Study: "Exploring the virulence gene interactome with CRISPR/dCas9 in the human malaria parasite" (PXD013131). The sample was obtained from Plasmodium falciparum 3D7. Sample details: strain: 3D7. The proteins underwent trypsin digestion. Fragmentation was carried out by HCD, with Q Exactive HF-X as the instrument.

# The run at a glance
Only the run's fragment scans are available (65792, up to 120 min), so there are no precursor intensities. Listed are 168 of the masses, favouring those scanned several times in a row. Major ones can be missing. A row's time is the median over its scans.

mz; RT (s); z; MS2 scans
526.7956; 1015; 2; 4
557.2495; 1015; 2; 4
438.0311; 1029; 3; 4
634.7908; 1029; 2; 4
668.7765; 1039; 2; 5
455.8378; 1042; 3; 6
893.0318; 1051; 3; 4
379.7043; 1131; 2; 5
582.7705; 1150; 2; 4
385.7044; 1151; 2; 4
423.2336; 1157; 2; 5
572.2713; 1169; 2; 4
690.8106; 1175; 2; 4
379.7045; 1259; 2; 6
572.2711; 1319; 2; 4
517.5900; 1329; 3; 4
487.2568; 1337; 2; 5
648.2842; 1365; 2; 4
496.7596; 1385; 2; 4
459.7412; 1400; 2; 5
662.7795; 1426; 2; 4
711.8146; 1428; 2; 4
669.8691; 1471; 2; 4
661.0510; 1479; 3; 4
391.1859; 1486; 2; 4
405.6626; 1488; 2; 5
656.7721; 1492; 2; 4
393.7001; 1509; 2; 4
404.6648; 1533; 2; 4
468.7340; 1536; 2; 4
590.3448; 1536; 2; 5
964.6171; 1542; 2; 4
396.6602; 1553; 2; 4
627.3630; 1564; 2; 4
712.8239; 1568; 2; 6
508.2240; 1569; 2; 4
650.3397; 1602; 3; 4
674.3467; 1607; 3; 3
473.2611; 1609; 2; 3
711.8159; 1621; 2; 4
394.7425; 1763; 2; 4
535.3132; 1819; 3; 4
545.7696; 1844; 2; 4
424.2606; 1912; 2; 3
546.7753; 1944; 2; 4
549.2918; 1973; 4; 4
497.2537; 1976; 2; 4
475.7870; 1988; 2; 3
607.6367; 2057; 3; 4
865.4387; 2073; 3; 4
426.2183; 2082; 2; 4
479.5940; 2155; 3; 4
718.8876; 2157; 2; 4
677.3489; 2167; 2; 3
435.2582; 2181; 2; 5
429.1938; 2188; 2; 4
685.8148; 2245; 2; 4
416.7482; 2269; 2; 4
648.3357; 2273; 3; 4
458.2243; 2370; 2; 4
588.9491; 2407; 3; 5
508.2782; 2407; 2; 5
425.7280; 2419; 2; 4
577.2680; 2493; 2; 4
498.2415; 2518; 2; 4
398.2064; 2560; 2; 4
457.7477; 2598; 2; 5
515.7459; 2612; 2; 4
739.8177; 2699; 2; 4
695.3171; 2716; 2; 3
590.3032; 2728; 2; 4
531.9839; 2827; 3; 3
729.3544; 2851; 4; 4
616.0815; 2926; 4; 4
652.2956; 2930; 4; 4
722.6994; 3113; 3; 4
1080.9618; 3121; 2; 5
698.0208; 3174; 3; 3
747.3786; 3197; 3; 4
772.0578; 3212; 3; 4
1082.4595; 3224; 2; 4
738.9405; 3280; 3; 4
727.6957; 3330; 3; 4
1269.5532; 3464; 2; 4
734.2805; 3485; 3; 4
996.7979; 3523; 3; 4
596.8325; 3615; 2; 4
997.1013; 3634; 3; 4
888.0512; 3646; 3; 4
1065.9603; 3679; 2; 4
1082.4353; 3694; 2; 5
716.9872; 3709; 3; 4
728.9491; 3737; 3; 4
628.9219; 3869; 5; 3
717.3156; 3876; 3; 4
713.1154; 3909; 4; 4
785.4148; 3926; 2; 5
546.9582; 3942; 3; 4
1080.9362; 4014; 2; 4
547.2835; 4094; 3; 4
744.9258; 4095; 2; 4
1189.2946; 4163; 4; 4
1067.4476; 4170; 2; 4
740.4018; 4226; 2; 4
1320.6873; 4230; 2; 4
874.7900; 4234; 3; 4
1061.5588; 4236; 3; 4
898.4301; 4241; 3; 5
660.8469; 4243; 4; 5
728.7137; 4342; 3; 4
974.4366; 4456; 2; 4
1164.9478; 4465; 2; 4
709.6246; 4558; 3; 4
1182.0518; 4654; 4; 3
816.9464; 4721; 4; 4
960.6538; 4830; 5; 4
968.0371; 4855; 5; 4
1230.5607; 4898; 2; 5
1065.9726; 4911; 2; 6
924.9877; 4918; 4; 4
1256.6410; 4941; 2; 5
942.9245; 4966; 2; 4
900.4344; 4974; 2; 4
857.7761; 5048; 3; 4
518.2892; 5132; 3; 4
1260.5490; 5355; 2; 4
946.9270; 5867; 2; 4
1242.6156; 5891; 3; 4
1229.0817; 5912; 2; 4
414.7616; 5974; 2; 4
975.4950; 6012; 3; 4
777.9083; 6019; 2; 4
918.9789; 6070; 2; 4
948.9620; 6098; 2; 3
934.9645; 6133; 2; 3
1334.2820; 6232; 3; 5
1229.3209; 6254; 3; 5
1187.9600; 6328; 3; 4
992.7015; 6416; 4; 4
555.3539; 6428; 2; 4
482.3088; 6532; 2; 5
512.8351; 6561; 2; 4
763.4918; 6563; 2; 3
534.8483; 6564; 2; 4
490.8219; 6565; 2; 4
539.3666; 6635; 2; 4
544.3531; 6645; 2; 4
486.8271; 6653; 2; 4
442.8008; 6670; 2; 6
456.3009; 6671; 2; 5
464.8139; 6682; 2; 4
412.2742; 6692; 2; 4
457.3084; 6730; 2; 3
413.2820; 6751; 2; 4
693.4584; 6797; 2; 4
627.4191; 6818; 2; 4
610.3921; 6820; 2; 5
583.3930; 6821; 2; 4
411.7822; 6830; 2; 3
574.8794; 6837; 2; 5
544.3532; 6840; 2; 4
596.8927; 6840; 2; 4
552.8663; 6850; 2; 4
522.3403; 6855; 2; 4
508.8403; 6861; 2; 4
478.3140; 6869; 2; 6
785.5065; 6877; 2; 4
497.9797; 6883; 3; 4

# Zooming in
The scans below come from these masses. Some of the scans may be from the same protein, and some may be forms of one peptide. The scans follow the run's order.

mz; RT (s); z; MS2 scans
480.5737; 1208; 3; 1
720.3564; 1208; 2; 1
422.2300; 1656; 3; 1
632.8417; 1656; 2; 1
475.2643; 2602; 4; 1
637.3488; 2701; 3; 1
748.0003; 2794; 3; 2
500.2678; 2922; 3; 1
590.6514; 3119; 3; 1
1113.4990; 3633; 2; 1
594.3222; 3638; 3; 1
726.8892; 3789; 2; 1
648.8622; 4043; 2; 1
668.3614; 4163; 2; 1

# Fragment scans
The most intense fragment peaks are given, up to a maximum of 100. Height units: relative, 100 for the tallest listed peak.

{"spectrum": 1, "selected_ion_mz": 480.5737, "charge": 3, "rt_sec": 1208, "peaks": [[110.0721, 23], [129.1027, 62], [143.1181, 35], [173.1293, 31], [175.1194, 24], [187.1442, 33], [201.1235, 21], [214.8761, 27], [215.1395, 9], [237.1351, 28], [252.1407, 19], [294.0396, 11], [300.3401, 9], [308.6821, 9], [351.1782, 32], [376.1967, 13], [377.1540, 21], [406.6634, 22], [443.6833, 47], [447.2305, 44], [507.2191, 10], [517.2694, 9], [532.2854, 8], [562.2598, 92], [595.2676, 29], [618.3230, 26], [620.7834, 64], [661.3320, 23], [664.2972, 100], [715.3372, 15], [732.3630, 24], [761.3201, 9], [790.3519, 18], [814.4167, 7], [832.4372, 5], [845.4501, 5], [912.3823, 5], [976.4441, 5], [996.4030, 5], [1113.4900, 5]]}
Possible identities:
- VHNPM(+15.99)INTNQQK: secure, 99%
From: 40S ribosomal protein S17, putative (PF3D7_1242700, Q8I502)
Assignments: y(4) 517.2694, y(5) 618.3230, y(6) 732.3630, y(7) 845.4501, b(2) 237.1351, b(3) 351.1782, b(5) 595.2676, y(1)-H2O 129.1027, y(6)-NH3 715.3372, Imm-H 110.0721

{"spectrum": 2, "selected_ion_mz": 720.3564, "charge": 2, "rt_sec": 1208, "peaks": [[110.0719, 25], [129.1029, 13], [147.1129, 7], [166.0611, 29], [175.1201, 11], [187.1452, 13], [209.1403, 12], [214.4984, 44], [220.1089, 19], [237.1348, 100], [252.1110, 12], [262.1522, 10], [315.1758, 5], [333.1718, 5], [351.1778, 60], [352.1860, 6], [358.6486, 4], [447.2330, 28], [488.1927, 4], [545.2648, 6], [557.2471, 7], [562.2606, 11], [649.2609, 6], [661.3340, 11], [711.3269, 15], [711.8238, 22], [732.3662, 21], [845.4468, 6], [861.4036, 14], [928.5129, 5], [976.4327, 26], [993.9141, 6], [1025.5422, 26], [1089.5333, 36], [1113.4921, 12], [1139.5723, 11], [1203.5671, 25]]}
Same neutral mass as scan 1, at another charge and at about the same time. The peaks in common include scan 1's b(2), b(3), y(6) and y(7).
Possible identities:
- VHNPM(+15.99)INTNQQK: probable, 90%
From: 40S ribosomal protein S17, putative (PF3D7_1242700, Q8I502)
Assignments: y(1) 147.1129, y(6) 732.3662, y(7) 845.4468, y(9) 1089.5333, y(10) 1203.5671, b(2) 237.1348, b(3) 351.1778, y(1)-H2O 129.1029, y(9)-CH4SO 1025.5422, a(2) 209.1403, internal-HN 252.1110, Imm-H 110.0719

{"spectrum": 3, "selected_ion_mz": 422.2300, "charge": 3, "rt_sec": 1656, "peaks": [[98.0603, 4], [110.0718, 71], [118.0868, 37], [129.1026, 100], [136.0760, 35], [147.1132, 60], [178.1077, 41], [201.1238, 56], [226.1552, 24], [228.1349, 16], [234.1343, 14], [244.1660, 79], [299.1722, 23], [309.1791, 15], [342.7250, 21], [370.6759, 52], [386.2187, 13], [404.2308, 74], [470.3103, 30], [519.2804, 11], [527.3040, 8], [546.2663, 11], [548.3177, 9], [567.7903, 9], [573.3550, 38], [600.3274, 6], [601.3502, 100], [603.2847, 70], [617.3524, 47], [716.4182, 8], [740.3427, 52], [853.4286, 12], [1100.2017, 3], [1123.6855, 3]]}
Possible identities:
- LNALIHGGGQER: secure, 99%
From: Cysteine desulfurase IscS (IscS, Q8IBI5)
Assignments: y(5) 546.2663, y(6) 603.2847, y(7) 740.3427, y(7)++ 370.6759, y(8) 853.4286, y(10)++ 519.2804, b(2) 228.1349, b(3) 299.1722, y(11)-NH3++ 567.7903, Imm-H 110.0718

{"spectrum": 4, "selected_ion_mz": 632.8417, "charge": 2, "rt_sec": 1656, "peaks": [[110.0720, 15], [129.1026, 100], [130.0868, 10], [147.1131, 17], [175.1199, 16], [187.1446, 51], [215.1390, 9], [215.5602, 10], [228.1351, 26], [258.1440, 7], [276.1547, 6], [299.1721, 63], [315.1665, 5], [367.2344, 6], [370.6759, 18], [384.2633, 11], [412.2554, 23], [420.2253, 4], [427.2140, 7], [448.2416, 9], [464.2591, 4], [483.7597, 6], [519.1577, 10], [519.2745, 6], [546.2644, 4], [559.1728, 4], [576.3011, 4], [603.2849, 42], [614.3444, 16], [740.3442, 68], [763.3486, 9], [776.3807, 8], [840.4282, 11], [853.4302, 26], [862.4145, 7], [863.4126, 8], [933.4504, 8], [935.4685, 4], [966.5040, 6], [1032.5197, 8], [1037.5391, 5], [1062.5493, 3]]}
Same neutral mass as scan 3, at another charge and at about the same time. Shared peaks include that scan's b(2), b(3), y(5), y(6), y(7), y(7)++, y(8) and y(10)++.
Possible identities:
- LNALIHGGGQER: secure, 99%
From: Cysteine desulfurase IscS (IscS, Q8IBI5)
Assignments: y(1) 175.1199, y(5) 546.2644, y(6) 603.2849, y(7) 740.3442, y(7)++ 370.6759, y(8) 853.4302, y(8)++ 427.2140, y(9) 966.5040, y(9)++ 483.7597, y(10) 1037.5391, y(10)++ 519.2745, y(11)++ 576.3011, b(2) 228.1351, b(3) 299.1721, b(4) 412.2554, a(4) 384.2633, Imm-H 110.0720
Probably co-isolated: TLKGETTTKAVDAETAEK, 3+, precursor 631.67. Ions: y(1) 147.1131, b(2) 215.1390, y(2) 276.1547, y(4) 448.2416, y(7) 763.3486, y(8) 862.4145, y(9) 933.4504

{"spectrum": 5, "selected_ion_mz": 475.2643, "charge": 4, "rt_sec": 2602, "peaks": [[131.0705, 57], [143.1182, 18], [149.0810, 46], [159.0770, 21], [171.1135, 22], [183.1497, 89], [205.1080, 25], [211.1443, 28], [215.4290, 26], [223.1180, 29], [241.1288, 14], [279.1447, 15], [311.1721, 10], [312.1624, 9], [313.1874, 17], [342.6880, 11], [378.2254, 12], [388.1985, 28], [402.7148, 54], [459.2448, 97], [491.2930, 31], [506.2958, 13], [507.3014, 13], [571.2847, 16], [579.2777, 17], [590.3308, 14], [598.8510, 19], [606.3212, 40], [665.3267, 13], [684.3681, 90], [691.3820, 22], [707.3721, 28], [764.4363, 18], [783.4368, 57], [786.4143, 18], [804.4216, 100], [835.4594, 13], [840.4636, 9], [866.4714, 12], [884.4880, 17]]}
Possible identities:
- IGRIEDVTPIPTDSTRK: secure, 99%
From: 40S ribosomal protein S11 (PF3D7_0516200, A0A5K1K925)
Assignments: y(4) 491.2930, y(5) 606.3212, y(6) 707.3721, y(7) 804.4216, y(7)++ 402.7148, y(14)++ 786.4143, b(2) 171.1135, b(6) 684.3681, b(6)++ 342.6880, b(7) 783.4368, b(8) 884.4880, b(8)-H2O 866.4714, a(2) 143.1182, internal-PI-CO 183.1497, internal-PI 211.1443

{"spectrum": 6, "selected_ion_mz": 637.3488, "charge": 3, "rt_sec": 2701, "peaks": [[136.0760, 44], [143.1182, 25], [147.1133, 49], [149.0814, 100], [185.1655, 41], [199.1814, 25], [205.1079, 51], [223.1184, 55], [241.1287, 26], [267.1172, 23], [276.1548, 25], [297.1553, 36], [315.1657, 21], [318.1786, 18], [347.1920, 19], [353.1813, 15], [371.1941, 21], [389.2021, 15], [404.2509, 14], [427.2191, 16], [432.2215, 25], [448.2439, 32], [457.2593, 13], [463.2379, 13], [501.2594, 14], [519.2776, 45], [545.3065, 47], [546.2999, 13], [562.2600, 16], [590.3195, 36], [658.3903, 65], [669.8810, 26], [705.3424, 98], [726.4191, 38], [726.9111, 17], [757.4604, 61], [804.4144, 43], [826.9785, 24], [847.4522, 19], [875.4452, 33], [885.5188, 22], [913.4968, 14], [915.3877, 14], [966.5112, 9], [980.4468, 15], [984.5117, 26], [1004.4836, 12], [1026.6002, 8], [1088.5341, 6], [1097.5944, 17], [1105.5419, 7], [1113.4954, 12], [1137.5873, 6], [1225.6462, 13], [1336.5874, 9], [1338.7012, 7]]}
Possible identities:
- NGSSLLLQIHTQVDKEK: secure, 99%
From: Eukaryotic translation initiation factor 2A (PF3D7_1438000, Q8IL87)
Assignments: y(1) 147.1133, y(2) 276.1548, y(3) 404.2509, y(4) 519.2776, y(7) 847.4522, y(8) 984.5117, y(9) 1097.5944, y(10) 1225.6462, y(11)++ 669.8810, y(12)++ 726.4191, y(8)-H2O 966.5112

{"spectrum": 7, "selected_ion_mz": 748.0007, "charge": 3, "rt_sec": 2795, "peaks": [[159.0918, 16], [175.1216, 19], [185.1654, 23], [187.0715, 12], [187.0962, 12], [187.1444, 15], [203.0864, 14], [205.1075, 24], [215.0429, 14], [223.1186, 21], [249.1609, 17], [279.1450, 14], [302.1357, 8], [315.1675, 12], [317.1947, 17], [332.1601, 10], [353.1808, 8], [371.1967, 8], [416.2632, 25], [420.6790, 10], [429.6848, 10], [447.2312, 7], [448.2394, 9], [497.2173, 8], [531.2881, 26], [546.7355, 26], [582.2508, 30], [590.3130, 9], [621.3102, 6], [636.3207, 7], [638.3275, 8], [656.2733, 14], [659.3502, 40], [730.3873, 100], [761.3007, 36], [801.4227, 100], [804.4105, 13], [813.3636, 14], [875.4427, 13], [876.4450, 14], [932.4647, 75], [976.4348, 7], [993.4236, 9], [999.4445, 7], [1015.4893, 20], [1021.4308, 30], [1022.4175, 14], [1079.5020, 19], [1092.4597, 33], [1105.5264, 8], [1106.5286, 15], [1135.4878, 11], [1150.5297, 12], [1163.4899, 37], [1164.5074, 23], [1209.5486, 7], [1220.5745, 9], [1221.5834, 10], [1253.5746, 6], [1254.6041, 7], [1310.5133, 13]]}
Possible identities:
- ADRDESSPYAAM(+15.99)MAAQDVAAR: probable, 90%
- ADRDESSPYAAMM(+15.99)AAQDVAAR: outside chance, 5%
Localization is not certain.
From: 40S ribosomal protein S11 (PF3D7_0516200, A0A5K1K925)
Assignments under the best match: y(1) 175.1216, y(3) 317.1947, y(4) 416.2632, y(5) 531.2881, y(6) 659.3502, y(7) 730.3873, y(8) 801.4227, y(9) 932.4647, y(10) 1079.5020, y(11) 1150.5297, y(12) 1221.5834, b(2) 187.0715, b(7) 761.3007, b(8)++ 429.6848, b(9) 1021.4308, b(10) 1092.4597, b(10)++ 546.7355, b(11) 1163.4899, b(11)++ 582.2508, b(12) 1310.5133, b(6)-H2O 656.2733, b(8)-H2O++ 420.6790, internal-MA 203.0864, internal-PYA 332.1601

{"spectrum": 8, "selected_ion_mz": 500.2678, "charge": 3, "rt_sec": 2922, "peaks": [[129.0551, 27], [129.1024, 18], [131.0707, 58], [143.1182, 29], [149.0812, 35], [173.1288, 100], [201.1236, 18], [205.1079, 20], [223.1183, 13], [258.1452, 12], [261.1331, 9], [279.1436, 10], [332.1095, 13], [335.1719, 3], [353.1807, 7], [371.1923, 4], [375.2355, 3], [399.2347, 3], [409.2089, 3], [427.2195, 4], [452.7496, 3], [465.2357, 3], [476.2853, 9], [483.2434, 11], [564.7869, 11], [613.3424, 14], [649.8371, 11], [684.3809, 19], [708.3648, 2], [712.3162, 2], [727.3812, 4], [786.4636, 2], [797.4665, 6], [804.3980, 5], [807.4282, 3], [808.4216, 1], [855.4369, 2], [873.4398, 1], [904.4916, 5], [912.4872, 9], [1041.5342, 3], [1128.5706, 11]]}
Possible identities:
- SIGISEDIAHTSIR: secure, 99%
From: Cysteine desulfurase IscS (IscS, Q8IBI5)
Assignments: y(3) 375.2355, y(4) 476.2853, y(5) 613.3424, y(6) 684.3809, y(7) 797.4665, y(7)++ 399.2347, y(8) 912.4872, y(9) 1041.5342, y(10) 1128.5706, y(10)++ 564.7869, y(12)++ 649.8371, b(2) 201.1236, b(3) 258.1452, a(2) 173.1288, internal-SED 332.1095

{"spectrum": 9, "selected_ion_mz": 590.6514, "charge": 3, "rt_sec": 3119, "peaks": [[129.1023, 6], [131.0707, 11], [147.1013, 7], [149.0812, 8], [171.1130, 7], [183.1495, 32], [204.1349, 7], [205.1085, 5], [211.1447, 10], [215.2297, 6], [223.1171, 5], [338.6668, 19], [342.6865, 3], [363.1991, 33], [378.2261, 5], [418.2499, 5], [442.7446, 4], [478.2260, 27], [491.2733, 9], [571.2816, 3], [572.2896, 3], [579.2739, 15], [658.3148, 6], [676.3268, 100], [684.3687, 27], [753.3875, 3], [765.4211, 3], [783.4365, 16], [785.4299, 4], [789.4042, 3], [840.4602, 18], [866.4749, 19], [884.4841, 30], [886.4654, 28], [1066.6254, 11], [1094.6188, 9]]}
Relative to scan 5, this peptide measures about 128.10 Da lighter. The peaks in common include scan 5's b(2), b(6), b(6)++, b(7) and b(8). Moved by the same mass, divided by the ion's charge: scan 5's y(4) to 363.1991 (y(3) here), y(5) to 478.2260 (y(4) here), y(6) to 579.2739 (y(5) here), y(7) to 676.3268 (y(6) here), y(7)++ to 338.6668 (y(6)++ here).
Possible identities:
- IGRIEDVTPIPTDSTR: secure, 99%
From: 40S ribosomal protein S11 (PF3D7_0516200, A0A5K1K925)
Assignments: y(3) 363.1991, y(4) 478.2260, y(5) 579.2739, y(6) 676.3268, y(6)++ 338.6668, y(7) 789.4042, y(8) 886.4654, b(2) 171.1130, b(6) 684.3687, b(6)++ 342.6865, b(7) 783.4365, b(8) 884.4841, b(8)++ 442.7446, b(9)++ 491.2733, b(10) 1094.6188, y(6)-H2O 658.3148, b(7)-H2O 765.4211, b(8)-H2O 866.4749, a(10) 1066.6254, internal-PI-CO 183.1495, internal-PI 211.1447

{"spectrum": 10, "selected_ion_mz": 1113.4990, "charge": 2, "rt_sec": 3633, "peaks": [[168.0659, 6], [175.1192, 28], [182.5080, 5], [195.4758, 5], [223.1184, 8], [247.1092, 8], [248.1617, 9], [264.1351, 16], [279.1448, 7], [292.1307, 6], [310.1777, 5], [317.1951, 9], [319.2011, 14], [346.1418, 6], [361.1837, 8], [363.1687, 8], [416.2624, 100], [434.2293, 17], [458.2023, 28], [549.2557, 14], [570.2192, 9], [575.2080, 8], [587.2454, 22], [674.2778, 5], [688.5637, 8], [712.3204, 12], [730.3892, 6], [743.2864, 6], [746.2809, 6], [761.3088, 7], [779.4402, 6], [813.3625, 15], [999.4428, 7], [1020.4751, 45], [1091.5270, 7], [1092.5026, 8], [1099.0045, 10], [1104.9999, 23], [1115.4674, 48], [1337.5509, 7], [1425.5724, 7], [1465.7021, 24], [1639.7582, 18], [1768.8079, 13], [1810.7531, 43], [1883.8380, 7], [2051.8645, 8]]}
Relative to scan 7, the neutral mass is about 16.00 Da lighter. Shared peaks include that scan's b(7), y(1), y(3), y(4) and y(7).
Possible identities:
- ADRDESSPYAAMMAAQDVAAR: secure, 99%
From: 40S ribosomal protein S11 (PF3D7_0516200, A0A5K1K925)
Assignments: y(1) 175.1192, y(3) 317.1951, y(4) 416.2624, y(7) 730.3892, y(14) 1465.7021, y(16) 1639.7582, y(17) 1768.8079, y(18) 1883.8380, y(19)++ 1020.4751, b(4) 458.2023, b(5) 587.2454, b(6) 674.2778, b(7) 761.3088, b(13) 1425.5724, b(17) 1810.7531, b(5)-NH3 570.2192, p-NH3++ 1104.9999

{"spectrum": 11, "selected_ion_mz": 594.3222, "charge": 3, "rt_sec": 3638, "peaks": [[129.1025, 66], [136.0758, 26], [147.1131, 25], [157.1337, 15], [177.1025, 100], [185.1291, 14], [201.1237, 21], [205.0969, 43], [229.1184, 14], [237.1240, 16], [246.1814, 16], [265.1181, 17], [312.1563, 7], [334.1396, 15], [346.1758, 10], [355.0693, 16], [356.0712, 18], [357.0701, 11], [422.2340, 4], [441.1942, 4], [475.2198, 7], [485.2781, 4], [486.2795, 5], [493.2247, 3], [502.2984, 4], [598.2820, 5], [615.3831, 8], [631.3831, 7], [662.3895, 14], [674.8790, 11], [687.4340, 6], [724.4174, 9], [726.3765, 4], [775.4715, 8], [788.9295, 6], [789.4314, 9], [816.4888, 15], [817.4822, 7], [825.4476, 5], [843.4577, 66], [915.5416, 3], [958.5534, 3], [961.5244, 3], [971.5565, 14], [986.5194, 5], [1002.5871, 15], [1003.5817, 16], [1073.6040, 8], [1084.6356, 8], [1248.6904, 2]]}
Possible identities:
- GFEVTYLKPDTNGLVK: secure, 99%
From: Cysteine desulfurase IscS (IscS, Q8IBI5)
Assignments: y(1) 147.1131, y(2) 246.1814, y(6) 631.3831, y(8) 843.4577, y(8)++ 422.2340, y(9) 971.5565, y(9)++ 486.2795, y(10) 1084.6356, y(12)++ 674.8790, y(13)++ 724.4174, y(14)++ 788.9295, b(2) 205.0969, b(3) 334.1396, y(1)-H2O 129.1025, y(8)-H2O 825.4476, a(2) 177.1025, internal-VT 201.1237, internal-EV 229.1184, internal-TY-CO 237.1240, internal-TY 265.1181, internal-PDTNGL 598.2820, Imm-Y 136.0758, y(14)++ isotope 789.4314

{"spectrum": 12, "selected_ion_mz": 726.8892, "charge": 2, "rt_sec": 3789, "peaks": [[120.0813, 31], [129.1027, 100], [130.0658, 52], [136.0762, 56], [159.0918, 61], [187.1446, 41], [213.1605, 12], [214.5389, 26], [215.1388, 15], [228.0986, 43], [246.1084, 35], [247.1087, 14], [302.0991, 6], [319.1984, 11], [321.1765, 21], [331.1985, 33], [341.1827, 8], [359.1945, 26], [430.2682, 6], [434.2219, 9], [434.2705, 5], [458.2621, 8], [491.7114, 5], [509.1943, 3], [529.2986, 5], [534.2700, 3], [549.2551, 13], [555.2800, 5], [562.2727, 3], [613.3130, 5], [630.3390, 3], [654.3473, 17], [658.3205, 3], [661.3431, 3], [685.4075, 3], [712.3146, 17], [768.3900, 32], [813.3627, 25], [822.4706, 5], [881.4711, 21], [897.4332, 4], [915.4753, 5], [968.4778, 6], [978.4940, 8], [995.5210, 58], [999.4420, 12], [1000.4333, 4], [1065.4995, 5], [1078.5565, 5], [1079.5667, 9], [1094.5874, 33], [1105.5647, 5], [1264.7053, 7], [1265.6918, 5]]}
Possible identities:
- STGLVNLNGYLSSK: secure, 99%
From: Eukaryotic translation initiation factor 2A (PF3D7_1438000, Q8IL87)
Assignments: y(3) 321.1765, y(6) 654.3473, y(7) 768.3900, y(8) 881.4711, y(9) 995.5210, y(10) 1094.5874, y(12) 1264.7053, b(3) 246.1084, b(4) 359.1945, b(5) 458.2621, y(1)-H2O 129.1027, y(9)-NH3 978.4940, b(3)-H2O 228.0986, b(4)-H2O 341.1827, b(6)-NH3 555.2800, a(4) 331.1985, a(5) 430.2682, Imm-Y 136.0762

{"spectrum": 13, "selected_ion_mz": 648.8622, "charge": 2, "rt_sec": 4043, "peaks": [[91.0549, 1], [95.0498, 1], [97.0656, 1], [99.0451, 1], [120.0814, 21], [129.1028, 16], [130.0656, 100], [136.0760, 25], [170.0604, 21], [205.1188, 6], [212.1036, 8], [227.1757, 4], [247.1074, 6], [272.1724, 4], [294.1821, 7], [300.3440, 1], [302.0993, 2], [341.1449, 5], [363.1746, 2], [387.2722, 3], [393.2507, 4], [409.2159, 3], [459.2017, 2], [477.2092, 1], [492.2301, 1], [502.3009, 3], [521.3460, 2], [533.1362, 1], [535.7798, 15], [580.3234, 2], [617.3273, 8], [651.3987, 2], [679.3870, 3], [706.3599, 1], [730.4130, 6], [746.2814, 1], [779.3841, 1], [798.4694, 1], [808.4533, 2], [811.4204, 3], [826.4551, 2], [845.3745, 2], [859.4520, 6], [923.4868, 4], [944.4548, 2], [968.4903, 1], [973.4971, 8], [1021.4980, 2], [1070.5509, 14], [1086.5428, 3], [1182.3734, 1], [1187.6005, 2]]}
Possible identities:
- IIPNEIDDVLR: secure, 99%
From: Acyl-CoA synthetase (PF3D7_0619500, C6KT35)
Assignments: y(3) 387.2722, y(4) 502.3009, y(5) 617.3273, y(6) 730.4130, y(7) 859.4520, y(8) 973.4971, y(9) 1070.5509, y(9)++ 535.7798, b(2) 227.1757

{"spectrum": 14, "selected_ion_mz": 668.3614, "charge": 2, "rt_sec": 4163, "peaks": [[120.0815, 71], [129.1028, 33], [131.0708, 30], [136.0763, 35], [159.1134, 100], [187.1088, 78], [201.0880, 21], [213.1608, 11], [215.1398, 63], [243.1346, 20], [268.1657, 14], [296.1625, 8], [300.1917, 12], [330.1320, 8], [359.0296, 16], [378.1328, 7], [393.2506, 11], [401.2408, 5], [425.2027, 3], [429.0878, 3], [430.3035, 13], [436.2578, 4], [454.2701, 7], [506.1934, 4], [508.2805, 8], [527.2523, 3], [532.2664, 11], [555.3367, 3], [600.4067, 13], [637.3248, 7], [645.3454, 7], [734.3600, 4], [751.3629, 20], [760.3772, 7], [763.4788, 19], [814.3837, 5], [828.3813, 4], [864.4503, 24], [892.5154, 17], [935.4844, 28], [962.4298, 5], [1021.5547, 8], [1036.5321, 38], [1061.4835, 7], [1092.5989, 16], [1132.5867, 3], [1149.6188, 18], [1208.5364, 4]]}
Possible identities:
- SVLTALNEDFVK: secure, 99%
From: Stearoyl-CoA desaturase (PF3D7_0511200, Q8I0W9)
Assignments: y(3) 393.2506, y(4) 508.2805, y(5) 637.3248, y(6) 751.3629, y(7) 864.4503, y(8) 935.4844, y(9) 1036.5321, y(10) 1149.6188, b(2) 187.1088, b(3) 300.1917, b(4) 401.2408, y(1)-H2O 129.1028, y(10)-NH3 1132.5867, b(5)-H2O 454.2701, a(2) 159.1134, internal-VL 213.1608, internal-LT 215.1398, internal-NEDF 506.1934, Imm-F 120.0815

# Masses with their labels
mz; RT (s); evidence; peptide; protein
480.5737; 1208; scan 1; VHNPM(+15.99)INTNQQK; 40S ribosomal protein S17, putative (Q8I502)
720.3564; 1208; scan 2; VHNPM(+15.99)INTNQQK; 40S ribosomal protein S17, putative (Q8I502)
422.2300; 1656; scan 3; LNALIHGGGQER; IscS
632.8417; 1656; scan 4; LNALIHGGGQER; IscS
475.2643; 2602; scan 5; IGRIEDVTPIPTDSTRK; 40S ribosomal protein S11 (A0A5K1K925)
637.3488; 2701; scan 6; NGSSLLLQIHTQVDKEK; Eukaryotic translation initiation factor 2A (Q8IL87)
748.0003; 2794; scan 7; ADRDESSPYAAM(+15.99)MAAQDVAAR (site uncertain); 40S ribosomal protein S11 (A0A5K1K925)
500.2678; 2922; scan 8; SIGISEDIAHTSIR; IscS
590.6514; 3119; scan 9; IGRIEDVTPIPTDSTR; 40S ribosomal protein S11 (A0A5K1K925)
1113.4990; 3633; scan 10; ADRDESSPYAAMMAAQDVAAR; 40S ribosomal protein S11 (A0A5K1K925)
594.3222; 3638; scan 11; GFEVTYLKPDTNGLVK; IscS
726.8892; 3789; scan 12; STGLVNLNGYLSSK; Eukaryotic translation initiation factor 2A (Q8IL87)
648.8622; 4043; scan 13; IIPNEIDDVLR; Acyl-CoA synthetase (C6KT35)
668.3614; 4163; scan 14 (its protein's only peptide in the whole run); SVLTALNEDFVK; Stearoyl-CoA desaturase (Q8I0W9) (rests on one peptide)

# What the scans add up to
- Scans 3, 4, 8 and 11: 3 peptides of Cysteine desulfurase IscS (IscS, Q8IBI5). These scans cover residues 262-277, 371-382 and 487-500 of its 553 residues.
- Scans 5, 7, 9 and 10: 3 peptides of 40S ribosomal protein S11 (PF3D7_0516200, A0A5K1K925). These scans cover residues 64-84 and 126-142 of its 151 residues.
- Scans 6 and 12: 2 peptides of Eukaryotic translation initiation factor 2A (PF3D7_1438000, Q8IL87). These scans cover residues 381-397 and 607-620 of its 661 residues.